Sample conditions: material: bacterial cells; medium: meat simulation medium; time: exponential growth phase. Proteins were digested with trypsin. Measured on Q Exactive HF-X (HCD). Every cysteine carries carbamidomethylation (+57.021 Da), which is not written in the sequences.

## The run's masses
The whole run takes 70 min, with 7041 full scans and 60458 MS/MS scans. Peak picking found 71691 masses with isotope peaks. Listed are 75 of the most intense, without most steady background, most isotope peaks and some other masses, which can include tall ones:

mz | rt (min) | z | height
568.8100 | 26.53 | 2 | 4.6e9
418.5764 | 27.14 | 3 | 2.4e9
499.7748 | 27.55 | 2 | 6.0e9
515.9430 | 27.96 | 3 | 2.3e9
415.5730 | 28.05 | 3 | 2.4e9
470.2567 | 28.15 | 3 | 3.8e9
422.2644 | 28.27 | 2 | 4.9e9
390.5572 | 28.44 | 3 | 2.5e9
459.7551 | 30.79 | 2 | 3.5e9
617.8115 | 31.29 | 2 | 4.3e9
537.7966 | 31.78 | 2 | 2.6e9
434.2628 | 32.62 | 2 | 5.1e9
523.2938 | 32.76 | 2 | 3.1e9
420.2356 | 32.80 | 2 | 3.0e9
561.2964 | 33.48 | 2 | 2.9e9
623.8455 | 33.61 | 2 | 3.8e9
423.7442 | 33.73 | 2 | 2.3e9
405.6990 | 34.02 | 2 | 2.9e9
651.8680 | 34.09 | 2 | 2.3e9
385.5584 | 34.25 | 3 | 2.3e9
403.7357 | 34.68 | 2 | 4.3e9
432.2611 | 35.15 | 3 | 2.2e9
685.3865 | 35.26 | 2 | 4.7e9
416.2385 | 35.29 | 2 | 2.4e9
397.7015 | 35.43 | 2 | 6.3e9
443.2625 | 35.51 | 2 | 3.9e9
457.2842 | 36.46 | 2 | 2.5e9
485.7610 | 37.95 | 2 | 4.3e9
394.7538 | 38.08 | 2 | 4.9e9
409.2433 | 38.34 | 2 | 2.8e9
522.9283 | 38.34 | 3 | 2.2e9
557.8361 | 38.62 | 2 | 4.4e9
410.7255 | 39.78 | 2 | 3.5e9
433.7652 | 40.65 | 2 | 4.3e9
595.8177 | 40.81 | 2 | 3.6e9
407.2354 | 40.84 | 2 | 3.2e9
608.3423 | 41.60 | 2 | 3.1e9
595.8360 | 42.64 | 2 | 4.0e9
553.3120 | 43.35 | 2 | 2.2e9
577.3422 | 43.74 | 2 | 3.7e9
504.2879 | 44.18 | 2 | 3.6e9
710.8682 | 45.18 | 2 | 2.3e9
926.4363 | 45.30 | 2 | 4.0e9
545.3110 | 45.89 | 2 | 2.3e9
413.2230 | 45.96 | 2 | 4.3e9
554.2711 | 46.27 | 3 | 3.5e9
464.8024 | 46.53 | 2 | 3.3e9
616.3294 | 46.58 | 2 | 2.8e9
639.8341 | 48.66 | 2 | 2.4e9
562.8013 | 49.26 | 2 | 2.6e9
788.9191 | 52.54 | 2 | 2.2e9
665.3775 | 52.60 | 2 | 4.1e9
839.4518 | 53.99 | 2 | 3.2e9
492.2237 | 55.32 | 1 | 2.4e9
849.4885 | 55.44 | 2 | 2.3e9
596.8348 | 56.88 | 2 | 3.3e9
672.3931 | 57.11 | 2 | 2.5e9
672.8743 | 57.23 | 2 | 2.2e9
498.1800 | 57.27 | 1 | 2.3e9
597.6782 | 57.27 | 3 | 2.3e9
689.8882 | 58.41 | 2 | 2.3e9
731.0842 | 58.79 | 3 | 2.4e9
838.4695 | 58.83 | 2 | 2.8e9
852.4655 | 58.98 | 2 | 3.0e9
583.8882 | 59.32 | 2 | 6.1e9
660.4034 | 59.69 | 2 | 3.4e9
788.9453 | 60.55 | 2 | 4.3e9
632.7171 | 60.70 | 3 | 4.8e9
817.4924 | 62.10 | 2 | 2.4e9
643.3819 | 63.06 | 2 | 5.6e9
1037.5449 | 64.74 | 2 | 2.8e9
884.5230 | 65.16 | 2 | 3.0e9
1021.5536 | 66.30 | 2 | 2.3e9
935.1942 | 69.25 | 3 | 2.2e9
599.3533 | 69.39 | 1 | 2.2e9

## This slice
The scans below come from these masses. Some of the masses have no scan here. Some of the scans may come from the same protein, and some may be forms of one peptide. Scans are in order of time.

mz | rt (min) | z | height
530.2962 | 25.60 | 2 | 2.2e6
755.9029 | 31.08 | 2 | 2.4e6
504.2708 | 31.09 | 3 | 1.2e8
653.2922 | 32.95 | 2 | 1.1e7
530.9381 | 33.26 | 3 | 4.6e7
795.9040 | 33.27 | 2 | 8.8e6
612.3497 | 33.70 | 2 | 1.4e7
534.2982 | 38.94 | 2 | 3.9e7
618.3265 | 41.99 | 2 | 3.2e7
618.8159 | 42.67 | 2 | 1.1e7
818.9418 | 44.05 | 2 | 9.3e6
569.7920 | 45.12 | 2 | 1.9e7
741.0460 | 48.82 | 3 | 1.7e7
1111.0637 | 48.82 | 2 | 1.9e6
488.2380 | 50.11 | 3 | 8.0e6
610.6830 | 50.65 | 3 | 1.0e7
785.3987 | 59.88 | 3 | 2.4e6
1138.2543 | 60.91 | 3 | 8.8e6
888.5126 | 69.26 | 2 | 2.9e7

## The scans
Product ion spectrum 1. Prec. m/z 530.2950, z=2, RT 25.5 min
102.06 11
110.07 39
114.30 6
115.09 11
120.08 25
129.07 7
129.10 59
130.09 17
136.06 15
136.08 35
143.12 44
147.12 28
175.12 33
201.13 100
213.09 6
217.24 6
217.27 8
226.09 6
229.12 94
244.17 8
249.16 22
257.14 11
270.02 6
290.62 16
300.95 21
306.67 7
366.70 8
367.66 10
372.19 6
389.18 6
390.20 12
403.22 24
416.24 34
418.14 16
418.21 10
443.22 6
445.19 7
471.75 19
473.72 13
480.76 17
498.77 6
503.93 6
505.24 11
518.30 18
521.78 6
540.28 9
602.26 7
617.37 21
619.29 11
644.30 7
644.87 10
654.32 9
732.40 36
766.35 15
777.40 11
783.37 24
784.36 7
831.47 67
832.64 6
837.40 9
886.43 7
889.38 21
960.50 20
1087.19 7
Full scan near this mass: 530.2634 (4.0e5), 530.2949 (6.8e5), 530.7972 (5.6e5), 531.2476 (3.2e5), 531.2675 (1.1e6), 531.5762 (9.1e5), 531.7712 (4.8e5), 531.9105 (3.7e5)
Candidate peptides: {"VEVDVKNEK": "almost certain"}
Fragment matches: 147.12 -> y1, 390.20 -> y3, 518.30 -> y4, 617.37 -> y5, 732.40 -> y6, 366.70 -> y6(2+), 831.47 -> y7, 416.24 -> y7(2+), 960.50 -> y8, 480.76 -> y8(2+), 229.12 -> b2, 443.22 -> b4, 129.10 -> y1-H2O, 130.09 -> y1-NH3, 372.19 -> y3-H2O, 471.75 -> y8-H2O(2+), 201.13 -> a2, 521.78 -> p-NH3(2+), 102.06 -> imm(E)
Looks chimeric with: LYENHPMR, charge 2, m/z 530.26; its peaks: 175.12 -> y1, 403.22 -> y3, 540.28 -> y4, 654.32 -> y5, 783.37 -> y6

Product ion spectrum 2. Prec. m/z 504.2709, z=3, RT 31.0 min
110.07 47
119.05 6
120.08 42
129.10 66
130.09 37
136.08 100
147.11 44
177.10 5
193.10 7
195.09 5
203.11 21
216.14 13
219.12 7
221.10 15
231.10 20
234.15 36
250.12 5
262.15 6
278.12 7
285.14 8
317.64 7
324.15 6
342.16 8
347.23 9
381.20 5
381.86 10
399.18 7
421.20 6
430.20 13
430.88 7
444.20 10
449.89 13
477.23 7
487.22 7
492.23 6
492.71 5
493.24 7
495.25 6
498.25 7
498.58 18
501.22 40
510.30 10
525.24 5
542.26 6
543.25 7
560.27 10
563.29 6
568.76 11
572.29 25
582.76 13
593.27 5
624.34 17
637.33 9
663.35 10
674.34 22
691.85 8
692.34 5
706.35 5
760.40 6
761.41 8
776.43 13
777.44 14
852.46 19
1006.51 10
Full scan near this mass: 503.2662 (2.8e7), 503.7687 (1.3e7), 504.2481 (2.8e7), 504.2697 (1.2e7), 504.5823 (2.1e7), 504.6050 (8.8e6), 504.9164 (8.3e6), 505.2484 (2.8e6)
Candidate peptides: {"KESNTVSKDDFIK": "almost certain"}
Fragment matches: 147.11 -> y1, 637.33 -> y5, 852.46 -> y7, 691.85 -> y12(2+), 560.27 -> b5, 495.25 -> b9(2+), 129.10 -> y1-H2O, 130.09 -> y1-NH3, 542.26 -> b5-H2O, 543.25 -> b5-NH3, 674.34 -> b12-NH3(2+), 120.08 -> imm(F)
Looks chimeric with: YGFHGTSHNYISK, charge 3, m/z 504.25; its peaks: 221.10 -> b2, 234.15 -> y2, 347.23 -> y3, 510.30 -> y4, 624.34 -> y5, 1006.51 -> y9

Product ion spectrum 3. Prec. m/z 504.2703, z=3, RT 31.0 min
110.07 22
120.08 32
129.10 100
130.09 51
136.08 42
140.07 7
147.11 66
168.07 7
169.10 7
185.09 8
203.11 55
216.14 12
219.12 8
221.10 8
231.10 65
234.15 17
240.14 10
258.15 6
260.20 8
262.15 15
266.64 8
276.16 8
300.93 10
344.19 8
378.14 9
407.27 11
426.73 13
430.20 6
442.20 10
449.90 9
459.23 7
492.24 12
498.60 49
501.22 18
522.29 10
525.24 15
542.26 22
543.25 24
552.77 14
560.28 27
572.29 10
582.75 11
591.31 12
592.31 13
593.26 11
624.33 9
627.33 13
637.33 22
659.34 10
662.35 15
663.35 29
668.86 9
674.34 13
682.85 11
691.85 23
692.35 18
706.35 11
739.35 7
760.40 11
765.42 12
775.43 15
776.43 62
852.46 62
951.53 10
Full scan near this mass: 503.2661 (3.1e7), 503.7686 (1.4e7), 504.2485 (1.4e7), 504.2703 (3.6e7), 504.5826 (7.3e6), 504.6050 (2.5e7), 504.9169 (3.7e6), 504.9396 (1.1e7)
The same precursor as scan 2 and at about the same time. Recurring here: that scan's b5, y1, y5, y7 and y12(2+).
Candidate peptides: {"KESNTVSKDDFIK": "almost certain"}
Fragment matches: 147.11 -> y1, 260.20 -> y2, 407.27 -> y3, 522.29 -> y4, 637.33 -> y5, 765.42 -> y6, 852.46 -> y7, 426.73 -> y7(2+), 951.53 -> y8, 627.33 -> y11(2+), 691.85 -> y12(2+), 258.15 -> b2, 459.23 -> b4, 560.28 -> b5, 659.34 -> b6, 552.77 -> b10(2+), 682.85 -> b12(2+), 129.10 -> y1-H2O, 130.09 -> y1-NH3, 240.14 -> b2-H2O, 442.20 -> b4-NH3, 542.26 -> b5-H2O, 543.25 -> b5-NH3, 674.34 -> b12-NH3(2+), 498.60 -> p-NH3(3+), 216.14 -> int. SK, 378.14 -> int. DDF, 120.08 -> imm(F)
Looks chimeric with: TELAVSEEK, charge 2, m/z 503.26; its peaks: 231.10 -> b2, 276.16 -> y2, 344.19 -> b3, 492.24 -> y4, 591.31 -> y5, 662.35 -> y6, 775.43 -> y7

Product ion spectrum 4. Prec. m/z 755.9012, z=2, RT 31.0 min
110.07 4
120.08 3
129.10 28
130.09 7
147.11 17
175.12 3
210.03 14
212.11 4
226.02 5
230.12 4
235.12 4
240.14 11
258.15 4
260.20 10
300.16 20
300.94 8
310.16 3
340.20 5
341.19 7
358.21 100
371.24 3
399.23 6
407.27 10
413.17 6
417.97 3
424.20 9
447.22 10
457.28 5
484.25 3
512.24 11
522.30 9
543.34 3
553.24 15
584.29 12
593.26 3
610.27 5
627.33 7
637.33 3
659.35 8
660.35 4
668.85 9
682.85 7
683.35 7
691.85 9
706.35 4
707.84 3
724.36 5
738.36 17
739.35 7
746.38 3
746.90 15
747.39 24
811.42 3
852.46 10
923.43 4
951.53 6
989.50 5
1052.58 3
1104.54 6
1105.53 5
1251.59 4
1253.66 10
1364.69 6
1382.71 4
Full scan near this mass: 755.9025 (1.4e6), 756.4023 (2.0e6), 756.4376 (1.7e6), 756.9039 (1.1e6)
Same neutral mass as scan 3, in a different charge state and at about the same time. Shared peaks include that scan's y2, y3, y4, y5, y7, y8, y11(2+) and y12(2+).
Candidate peptides: {"KESNTVSKDDFIK": "almost certain"}
Fragment matches: 147.11 -> y1, 260.20 -> y2, 407.27 -> y3, 522.30 -> y4, 637.33 -> y5, 852.46 -> y7, 951.53 -> y8, 1052.58 -> y9, 1253.66 -> y11, 627.33 -> y11(2+), 1382.71 -> y12, 691.85 -> y12(2+), 258.15 -> b2, 659.35 -> b6, 746.38 -> b7, 989.50 -> b9, 1104.54 -> b10, 1251.59 -> b11, 1364.69 -> b12, 682.85 -> b12(2+), 129.10 -> y1-H2O, 130.09 -> y1-NH3, 683.35 -> y12-NH3(2+), 240.14 -> b2-H2O, 746.90 -> p-H2O(2+), 747.39 -> p-NH3(2+), 120.08 -> imm(F)

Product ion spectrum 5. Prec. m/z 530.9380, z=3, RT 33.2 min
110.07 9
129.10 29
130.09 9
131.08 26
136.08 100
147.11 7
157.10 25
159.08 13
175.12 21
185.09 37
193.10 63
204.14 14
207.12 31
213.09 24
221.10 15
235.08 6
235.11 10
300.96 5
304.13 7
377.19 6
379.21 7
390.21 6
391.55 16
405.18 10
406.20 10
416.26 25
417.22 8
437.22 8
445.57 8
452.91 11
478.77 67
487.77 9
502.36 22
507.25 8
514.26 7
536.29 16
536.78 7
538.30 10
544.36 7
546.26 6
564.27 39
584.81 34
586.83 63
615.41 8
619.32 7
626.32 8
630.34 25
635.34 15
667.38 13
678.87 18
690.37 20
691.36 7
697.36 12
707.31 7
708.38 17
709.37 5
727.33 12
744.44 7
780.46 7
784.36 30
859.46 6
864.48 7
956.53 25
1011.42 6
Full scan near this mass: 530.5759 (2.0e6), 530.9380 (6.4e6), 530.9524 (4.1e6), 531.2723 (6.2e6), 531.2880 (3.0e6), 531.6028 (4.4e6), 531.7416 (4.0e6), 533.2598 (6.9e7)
Candidate peptides: {"GYTTPDPDEAQIKR": "almost certain"}
Fragment matches: 175.12 -> y1, 544.36 -> y4, 615.41 -> y5, 744.44 -> y6, 859.46 -> y7, 956.53 -> y8, 478.77 -> y8(2+), 536.29 -> y9(2+), 584.81 -> y10(2+), 635.34 -> y11(2+), 221.10 -> b2, 626.32 -> y11-H2O(2+), 304.13 -> b3-H2O, 405.18 -> b4-H2O, 193.10 -> a2, 136.08 -> imm(Y)

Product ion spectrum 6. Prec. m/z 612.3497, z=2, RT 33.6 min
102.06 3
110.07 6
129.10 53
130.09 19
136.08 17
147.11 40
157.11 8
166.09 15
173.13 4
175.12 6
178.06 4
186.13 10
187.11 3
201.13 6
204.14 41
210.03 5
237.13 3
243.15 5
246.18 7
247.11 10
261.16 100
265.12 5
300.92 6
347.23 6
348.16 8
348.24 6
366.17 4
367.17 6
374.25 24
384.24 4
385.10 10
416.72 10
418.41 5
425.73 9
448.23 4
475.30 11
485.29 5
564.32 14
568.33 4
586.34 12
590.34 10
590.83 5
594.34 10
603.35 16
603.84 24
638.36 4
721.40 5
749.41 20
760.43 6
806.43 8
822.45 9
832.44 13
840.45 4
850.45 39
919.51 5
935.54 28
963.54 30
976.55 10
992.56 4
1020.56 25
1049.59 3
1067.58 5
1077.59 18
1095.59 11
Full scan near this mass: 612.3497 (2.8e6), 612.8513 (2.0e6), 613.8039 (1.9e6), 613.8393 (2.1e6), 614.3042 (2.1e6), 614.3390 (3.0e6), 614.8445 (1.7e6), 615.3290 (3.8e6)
Candidate peptides: {"RNITTYTIGGK": "almost certain"}
Fragment matches: 147.11 -> y1, 204.14 -> y2, 261.16 -> y3, 374.25 -> y4, 475.30 -> y5, 638.36 -> y6, 1067.58 -> y10, 384.24 -> b3, 485.29 -> b4, 586.34 -> b5, 749.41 -> b6, 850.45 -> b7, 425.73 -> b7(2+), 963.54 -> b8, 1020.56 -> b9, 1077.59 -> b10, 129.10 -> y1-H2O, 130.09 -> y1-NH3, 186.13 -> y2-H2O, 187.11 -> y2-NH3, 243.15 -> y3-H2O, 721.40 -> y7-H2O, 822.45 -> y8-H2O, 568.33 -> b5-H2O, 832.44 -> b7-H2O, 416.72 -> b7-H2O(2+), 935.54 -> a8, 992.56 -> a9, 1049.59 -> a10, 603.35 -> p-H2O(2+), 603.84 -> p-NH3(2+), 237.13 -> int. TY-CO, 247.11 -> int. TY-H2O, 265.12 -> int. TY, 348.16 -> int. TTY-H2O, 366.17 -> int. TTY, 136.08 -> imm(Y)

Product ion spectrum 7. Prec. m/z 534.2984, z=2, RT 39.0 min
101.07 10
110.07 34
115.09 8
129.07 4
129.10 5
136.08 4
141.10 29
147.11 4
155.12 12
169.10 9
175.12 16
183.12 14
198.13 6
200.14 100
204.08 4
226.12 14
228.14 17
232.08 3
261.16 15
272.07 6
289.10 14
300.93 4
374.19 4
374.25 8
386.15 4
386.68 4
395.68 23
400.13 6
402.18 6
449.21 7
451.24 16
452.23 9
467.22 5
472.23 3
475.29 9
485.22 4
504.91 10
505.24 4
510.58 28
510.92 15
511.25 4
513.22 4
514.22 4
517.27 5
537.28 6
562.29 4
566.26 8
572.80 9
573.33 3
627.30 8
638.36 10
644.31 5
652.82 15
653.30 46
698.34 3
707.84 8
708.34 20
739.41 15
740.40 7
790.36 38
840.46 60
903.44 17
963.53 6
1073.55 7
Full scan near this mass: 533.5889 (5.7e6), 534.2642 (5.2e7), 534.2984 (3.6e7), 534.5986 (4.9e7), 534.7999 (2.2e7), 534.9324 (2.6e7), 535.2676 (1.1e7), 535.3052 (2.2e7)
Against scan 6, this peptide measures about 156.10 Da lighter. Shared peaks include scan 6's y1, y3, y4, y5 and y6. Shifted by that mass: that scan's b3 to 228.14 (b2 here).
Candidate peptides: {"NITTYTIGGK": "almost certain"}
Fragment matches: 147.11 -> y1, 261.16 -> y3, 374.25 -> y4, 475.29 -> y5, 638.36 -> y6, 739.41 -> y7, 840.46 -> y8, 228.14 -> b2, 129.10 -> y1-H2O, 200.14 -> a2, 467.22 -> int. TTYT, 136.08 -> imm(Y)
Looks chimeric with: APQCAGIIHSDFER, charge 3, m/z 534.26; its peaks: 169.10 -> b2, 175.12 -> y1, 451.24 -> y3, 566.26 -> y4, 653.30 -> y5, 698.34 -> b7, 790.36 -> y6, 903.44 -> y7, 1073.55 -> y9

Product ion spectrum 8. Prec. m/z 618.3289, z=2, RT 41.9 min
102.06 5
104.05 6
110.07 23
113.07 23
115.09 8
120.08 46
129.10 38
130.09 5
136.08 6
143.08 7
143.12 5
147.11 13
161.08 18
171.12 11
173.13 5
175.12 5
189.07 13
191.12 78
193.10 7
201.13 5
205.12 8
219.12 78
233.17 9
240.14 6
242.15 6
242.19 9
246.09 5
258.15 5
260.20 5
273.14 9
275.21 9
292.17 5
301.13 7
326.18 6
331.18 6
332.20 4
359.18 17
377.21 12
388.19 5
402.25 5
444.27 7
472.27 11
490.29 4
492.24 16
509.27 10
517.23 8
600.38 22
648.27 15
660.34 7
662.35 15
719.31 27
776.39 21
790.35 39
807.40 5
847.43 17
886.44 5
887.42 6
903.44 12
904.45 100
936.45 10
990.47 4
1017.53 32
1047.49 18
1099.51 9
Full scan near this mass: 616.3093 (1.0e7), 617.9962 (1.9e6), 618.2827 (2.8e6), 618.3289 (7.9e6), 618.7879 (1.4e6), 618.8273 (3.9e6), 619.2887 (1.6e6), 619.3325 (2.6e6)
Candidate peptides: {"AFIGANGIDTEK": "almost certain"}
Fragment matches: 147.11 -> y1, 377.21 -> y3, 492.24 -> y4, 662.35 -> y6, 776.39 -> y7, 847.43 -> y8, 904.45 -> y9, 1017.53 -> y10, 509.27 -> y10(2+), 219.12 -> b2, 332.20 -> b3, 129.10 -> y1-H2O, 130.09 -> y1-NH3, 258.15 -> y2-H2O, 886.44 -> y9-H2O, 887.42 -> y9-NH3, 191.12 -> a2, 143.12 -> int. IG-CO, 171.12 -> int. IG, 242.15 -> int. IGA, 102.06 -> imm(E), 120.08 -> imm(F)

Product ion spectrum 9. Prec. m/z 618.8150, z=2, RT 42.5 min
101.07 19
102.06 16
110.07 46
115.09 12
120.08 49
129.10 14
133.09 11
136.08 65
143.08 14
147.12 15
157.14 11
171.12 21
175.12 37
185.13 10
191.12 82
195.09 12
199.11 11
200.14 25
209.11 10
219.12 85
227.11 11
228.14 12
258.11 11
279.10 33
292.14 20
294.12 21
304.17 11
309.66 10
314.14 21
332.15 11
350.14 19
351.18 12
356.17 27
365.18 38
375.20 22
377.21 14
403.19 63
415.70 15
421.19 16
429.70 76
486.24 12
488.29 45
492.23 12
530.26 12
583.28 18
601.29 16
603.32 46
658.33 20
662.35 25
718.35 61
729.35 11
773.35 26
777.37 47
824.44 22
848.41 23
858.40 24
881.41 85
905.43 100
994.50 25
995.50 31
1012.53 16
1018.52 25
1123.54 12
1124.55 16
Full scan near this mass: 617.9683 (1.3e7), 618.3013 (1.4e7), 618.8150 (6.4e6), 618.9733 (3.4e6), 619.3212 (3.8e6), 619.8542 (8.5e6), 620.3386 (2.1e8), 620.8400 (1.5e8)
Against scan 8, the neutral mass is about 0.97 Da heavier. Shared peaks include that scan's b2, y1, y3, y4 and y6. Moved by the same mass: scan 8's y7 to 777.37, y8 to 848.41, y9 to 905.43, y10 to 1018.52.
Candidate peptides: {"AFIGAN(deam)GIDTEK": "almost certain"}
Fragment matches: 147.12 -> y1, 377.21 -> y3, 492.23 -> y4, 662.35 -> y6, 777.37 -> y7, 848.41 -> y8, 905.43 -> y9, 1018.52 -> y10, 219.12 -> b2, 129.10 -> y1-H2O, 415.70 -> y8-H2O(2+), 191.12 -> a2, 102.06 -> imm(E), 120.08 -> imm(F)

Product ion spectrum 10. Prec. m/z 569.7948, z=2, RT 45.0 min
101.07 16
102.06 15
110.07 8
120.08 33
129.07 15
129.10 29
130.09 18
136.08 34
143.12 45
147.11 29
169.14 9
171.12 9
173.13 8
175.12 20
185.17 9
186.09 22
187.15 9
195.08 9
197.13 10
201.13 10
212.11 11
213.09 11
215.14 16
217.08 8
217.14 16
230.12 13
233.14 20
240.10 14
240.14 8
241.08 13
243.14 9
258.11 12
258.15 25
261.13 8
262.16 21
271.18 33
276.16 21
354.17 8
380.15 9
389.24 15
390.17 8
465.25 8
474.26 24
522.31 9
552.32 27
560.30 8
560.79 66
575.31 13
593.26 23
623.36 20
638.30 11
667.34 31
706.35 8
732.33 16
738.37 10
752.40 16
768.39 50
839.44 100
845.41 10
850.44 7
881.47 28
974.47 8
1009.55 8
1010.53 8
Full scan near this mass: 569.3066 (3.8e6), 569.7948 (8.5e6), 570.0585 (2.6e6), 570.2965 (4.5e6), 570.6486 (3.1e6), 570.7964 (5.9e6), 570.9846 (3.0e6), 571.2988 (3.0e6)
Candidate peptides: {"QELTDYLEK": "almost certain"}
Fragment matches: 147.11 -> y1, 276.16 -> y2, 389.24 -> y3, 552.32 -> y4, 667.34 -> y5, 768.39 -> y6, 881.47 -> y7, 258.11 -> b2, 129.10 -> y1-H2O, 130.09 -> y1-NH3, 258.15 -> y2-H2O, 240.10 -> b2-H2O, 241.08 -> b2-NH3, 354.17 -> b3-NH3, 732.33 -> b6-H2O, 845.41 -> b7-H2O, 974.47 -> b8-H2O, 101.07 -> a1, 230.12 -> a2, 560.79 -> p-H2O(2+), 380.15 -> int. TDY, 102.06 -> imm(E), 136.08 -> imm(Y)
Looks chimeric with: GAGISETFTVR, charge 2, m/z 569.31; its peaks: 129.07 -> b2, 175.12 -> y1, 186.09 -> b3, 522.31 -> y4, 623.36 -> y5, 752.40 -> y6, 839.44 -> y7, 1009.55 -> y9

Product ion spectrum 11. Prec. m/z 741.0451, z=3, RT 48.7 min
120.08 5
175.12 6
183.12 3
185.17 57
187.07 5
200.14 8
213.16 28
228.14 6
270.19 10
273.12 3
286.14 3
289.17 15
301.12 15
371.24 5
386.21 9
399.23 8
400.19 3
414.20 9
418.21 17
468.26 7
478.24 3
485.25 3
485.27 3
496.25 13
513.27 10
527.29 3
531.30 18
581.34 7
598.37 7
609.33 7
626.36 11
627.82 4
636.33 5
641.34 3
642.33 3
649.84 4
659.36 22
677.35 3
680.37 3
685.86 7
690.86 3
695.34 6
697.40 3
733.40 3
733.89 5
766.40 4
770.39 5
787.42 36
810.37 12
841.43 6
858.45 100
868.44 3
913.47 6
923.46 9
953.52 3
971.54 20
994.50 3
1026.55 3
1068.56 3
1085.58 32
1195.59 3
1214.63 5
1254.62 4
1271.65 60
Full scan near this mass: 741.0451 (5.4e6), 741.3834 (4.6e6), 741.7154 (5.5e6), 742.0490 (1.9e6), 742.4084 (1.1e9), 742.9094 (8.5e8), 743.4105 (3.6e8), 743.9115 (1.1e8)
Candidate peptides: {"NLSNHTVFLSNALDYQQEK": "highly likely"}
Fragment matches: 695.34 -> y5, 810.37 -> y6, 923.46 -> y7, 994.50 -> y8, 228.14 -> b2, 766.40 -> b7, 913.47 -> b8, 1026.55 -> b9, 649.84 -> b12(2+), 386.21 -> y3-H2O, 200.14 -> a2, 120.08 -> imm(F)

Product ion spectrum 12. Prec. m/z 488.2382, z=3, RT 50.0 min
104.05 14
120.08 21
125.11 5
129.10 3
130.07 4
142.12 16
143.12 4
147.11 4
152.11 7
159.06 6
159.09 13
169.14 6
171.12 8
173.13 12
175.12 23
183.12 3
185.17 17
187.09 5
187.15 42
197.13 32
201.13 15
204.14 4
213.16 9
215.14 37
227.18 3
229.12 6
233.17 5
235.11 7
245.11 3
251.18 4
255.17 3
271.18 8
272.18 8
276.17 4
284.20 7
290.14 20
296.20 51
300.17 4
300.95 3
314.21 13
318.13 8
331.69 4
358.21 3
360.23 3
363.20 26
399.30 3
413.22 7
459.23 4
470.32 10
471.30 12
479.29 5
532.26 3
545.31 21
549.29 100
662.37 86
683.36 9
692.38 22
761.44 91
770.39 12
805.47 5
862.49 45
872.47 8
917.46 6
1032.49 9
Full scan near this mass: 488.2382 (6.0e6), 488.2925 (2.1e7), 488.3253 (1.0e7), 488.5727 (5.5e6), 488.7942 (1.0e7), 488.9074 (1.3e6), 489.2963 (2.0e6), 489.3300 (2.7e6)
Candidate peptides: {"MWLDFSGNVHEK": "highly likely"}
Fragment matches: 147.11 -> y1, 413.22 -> y3, 683.36 -> y6, 770.39 -> y7, 917.46 -> y8, 459.23 -> y8(2+), 1032.49 -> y9, 318.13 -> b2, 129.10 -> y1-H2O, 290.14 -> a2, 104.05 -> imm(M), 120.08 -> imm(F), 159.09 -> imm(W)

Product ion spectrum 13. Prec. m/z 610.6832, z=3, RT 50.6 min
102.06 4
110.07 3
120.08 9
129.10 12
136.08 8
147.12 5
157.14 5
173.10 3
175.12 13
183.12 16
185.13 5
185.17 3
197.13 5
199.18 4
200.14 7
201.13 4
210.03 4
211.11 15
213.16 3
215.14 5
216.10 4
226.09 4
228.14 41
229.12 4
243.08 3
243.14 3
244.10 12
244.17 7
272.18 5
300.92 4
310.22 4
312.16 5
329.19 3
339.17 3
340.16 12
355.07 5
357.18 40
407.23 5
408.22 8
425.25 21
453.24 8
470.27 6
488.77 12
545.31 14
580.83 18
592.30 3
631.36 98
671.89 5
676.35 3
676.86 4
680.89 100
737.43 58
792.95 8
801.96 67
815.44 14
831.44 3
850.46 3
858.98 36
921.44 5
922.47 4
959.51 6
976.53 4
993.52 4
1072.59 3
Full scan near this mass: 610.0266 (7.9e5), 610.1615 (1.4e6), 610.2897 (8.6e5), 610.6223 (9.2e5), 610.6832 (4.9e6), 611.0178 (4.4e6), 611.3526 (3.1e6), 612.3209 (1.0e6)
Candidate peptides: {"LNELVTALGASESTIRR": "almost certain"}
Fragment matches: 175.12 -> y1, 976.53 -> y9, 488.77 -> y9(2+), 545.31 -> y10(2+), 580.83 -> y11(2+), 631.36 -> y12(2+), 680.89 -> y13(2+), 737.43 -> y14(2+), 801.96 -> y15(2+), 858.98 -> y16(2+), 228.14 -> b2, 357.18 -> b3, 470.27 -> b4, 831.44 -> y7-NH3, 959.51 -> y9-NH3, 1072.59 -> y10-NH3, 671.89 -> y13-H2O(2+), 792.95 -> y15-H2O(2+), 850.46 -> y16-NH3(2+), 211.11 -> b2-NH3, 339.17 -> b3-H2O, 340.16 -> b3-NH3, 453.24 -> b4-NH3, 200.14 -> a2, 329.19 -> a3, 157.14 -> int. AL-CO, 173.10 -> int. TA, 183.12 -> int. VT-H2O, 185.13 -> int. AL, 185.17 -> int. LV-CO, 197.13 -> int. TI-H2O, 201.13 -> int. VT, 213.16 -> int. LV, 215.14 -> int. TI, 216.10 -> int. GAS, 226.09 -> int. NE-H2O, 243.14 -> int. EL, 244.10 -> int. NE, 102.06 -> imm(E)

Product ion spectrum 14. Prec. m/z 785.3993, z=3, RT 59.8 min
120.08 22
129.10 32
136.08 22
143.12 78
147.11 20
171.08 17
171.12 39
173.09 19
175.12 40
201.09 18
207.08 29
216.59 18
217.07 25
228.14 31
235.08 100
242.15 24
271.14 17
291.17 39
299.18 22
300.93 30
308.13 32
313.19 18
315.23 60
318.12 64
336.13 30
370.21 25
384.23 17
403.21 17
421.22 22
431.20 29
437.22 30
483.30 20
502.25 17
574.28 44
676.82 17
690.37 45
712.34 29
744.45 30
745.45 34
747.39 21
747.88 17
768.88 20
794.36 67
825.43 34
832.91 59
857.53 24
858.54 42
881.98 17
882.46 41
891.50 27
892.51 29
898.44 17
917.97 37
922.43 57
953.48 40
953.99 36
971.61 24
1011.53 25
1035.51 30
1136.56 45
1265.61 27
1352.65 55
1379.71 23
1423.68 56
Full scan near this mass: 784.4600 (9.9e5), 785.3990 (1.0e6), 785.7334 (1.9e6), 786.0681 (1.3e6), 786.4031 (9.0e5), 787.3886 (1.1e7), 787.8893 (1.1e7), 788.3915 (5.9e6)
Candidate peptides: {"M(ox)STLAAVGAIASETIQGYHFDR": "almost certain"}
Fragment matches: 175.12 -> y1, 437.22 -> y3, 574.28 -> y4, 794.36 -> y6, 922.43 -> y7, 1035.51 -> y8, 1136.56 -> y9, 1265.61 -> y10, 1352.65 -> y11, 676.82 -> y11(2+), 1423.68 -> y12, 712.34 -> y12(2+), 768.88 -> y13(2+), 832.91 -> y15(2+), 882.46 -> y16(2+), 917.97 -> y17(2+), 953.48 -> y18(2+), 235.08 -> b2, 336.13 -> b3, 690.37 -> b7, 747.39 -> b8, 171.08 -> b2-CH4SO, 217.07 -> b2-H2O, 318.12 -> b3-H2O, 431.20 -> b4-H2O, 502.25 -> b5-H2O, 207.08 -> a2, 308.13 -> a3, 143.12 -> int. AV-CO, 171.12 -> int. AV, 228.14 -> int. AVG, 242.15 -> int. IQ, 299.18 -> int. IQG, 313.19 -> int. GAIA, 120.08 -> imm(F), 136.08 -> imm(Y)

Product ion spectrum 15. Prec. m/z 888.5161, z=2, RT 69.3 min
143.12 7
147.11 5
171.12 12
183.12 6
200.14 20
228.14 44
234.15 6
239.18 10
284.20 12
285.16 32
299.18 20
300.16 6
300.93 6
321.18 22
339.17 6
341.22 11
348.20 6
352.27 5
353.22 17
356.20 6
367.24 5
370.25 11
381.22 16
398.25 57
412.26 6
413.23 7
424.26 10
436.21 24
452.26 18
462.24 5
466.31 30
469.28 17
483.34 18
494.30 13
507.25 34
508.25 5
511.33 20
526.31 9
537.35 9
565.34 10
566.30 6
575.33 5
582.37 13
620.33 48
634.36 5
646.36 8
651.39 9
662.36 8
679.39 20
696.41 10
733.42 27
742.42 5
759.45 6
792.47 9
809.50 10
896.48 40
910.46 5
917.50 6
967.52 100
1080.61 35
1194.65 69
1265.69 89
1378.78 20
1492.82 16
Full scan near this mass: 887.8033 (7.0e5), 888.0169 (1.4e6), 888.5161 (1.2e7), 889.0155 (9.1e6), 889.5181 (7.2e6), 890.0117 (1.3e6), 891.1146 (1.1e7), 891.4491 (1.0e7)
Candidate peptides: {"LGINLANIAYILADSSK": "almost certain"}
Fragment matches: 147.11 -> y1, 234.15 -> y2, 321.18 -> y3, 436.21 -> y4, 507.25 -> y5, 620.33 -> y6, 733.42 -> y7, 896.48 -> y8, 967.52 -> y9, 1080.61 -> y10, 1194.65 -> y11, 1265.69 -> y12, 1378.78 -> y13, 1492.82 -> y14, 171.12 -> b2, 284.20 -> b3, 398.25 -> b4, 511.33 -> b5, 582.37 -> b6, 696.41 -> b7, 809.50 -> b8, 381.22 -> b4-NH3, 494.30 -> b5-NH3, 565.34 -> b6-NH3, 679.39 -> b7-NH3, 792.47 -> b8-NH3, 143.12 -> a2, 370.25 -> a4, 483.34 -> a5, 200.14 -> int. IN-CO, 228.14 -> int. IN, 285.16 -> int. GIN, 299.18 -> int. NLA, 300.16 -> int. LAD, 341.22 -> int. INL, 348.20 -> int. IAY, 412.26 -> int. INLA

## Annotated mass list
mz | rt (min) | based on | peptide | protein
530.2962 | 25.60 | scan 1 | VEVDVKNEK | thrS
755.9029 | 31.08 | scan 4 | KESNTVSKDDFIK | thrS
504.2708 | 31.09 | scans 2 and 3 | KESNTVSKDDFIK | thrS
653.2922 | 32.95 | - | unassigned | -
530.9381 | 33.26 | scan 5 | GYTTPDPDEAQIKR | fruR
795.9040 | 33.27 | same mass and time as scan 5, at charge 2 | GYTTPDPDEAQIKR | fruR
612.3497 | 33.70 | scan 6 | RNITTYTIGGK | fruR
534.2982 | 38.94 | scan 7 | NITTYTIGGK | fruR
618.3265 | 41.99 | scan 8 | AFIGANGIDTEK | fruR
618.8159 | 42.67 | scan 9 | AFIGAN(deam)GIDTEK | fruR
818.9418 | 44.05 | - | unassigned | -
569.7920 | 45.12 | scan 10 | QELTDYLEK | Uncharacterized protein (A0A1D2KWW3)
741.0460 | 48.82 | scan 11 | NLSNHTVFLSNALDYQQEK | Uncharacterized protein (A0A1D2KWW3)
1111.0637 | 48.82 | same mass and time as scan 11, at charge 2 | NLSNHTVFLSNALDYQQEK | Uncharacterized protein (A0A1D2KWW3)
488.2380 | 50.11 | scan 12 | MWLDFSGNVHEK | Uncharacterized protein (A0A1D2KWW3)
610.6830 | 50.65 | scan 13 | LNELVTALGASESTIRR | fruR
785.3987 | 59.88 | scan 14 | M(ox)STLAAVGAIASETIQGYHFDR | fruR
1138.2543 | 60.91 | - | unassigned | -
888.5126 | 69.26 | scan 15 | LGINLANIAYILADSSK | fruR

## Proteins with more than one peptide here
- Scans 1, 2, 3 and 4: 2 peptides of Threonine--tRNA ligase (thrS, A0A2X0S0J4). These scans cover residues 573-581 and 618-630 of its 640 residues.
- Scans 5, 6, 7, 8, 9, 13, 14 and 15: 7 peptides of DeoR/GlpR transcriptional regulator (fruR, A0A1D2KVH2). These scans cover residues 22-38, 132-142 and 145-209 of its 248 residues.
- Scans 10, 11 and 12: 3 peptides of Uncharacterized protein (BTBSAS_260012, A0A1D2KWW3). These scans cover residues 4-31 and 53-64 of its 101 residues.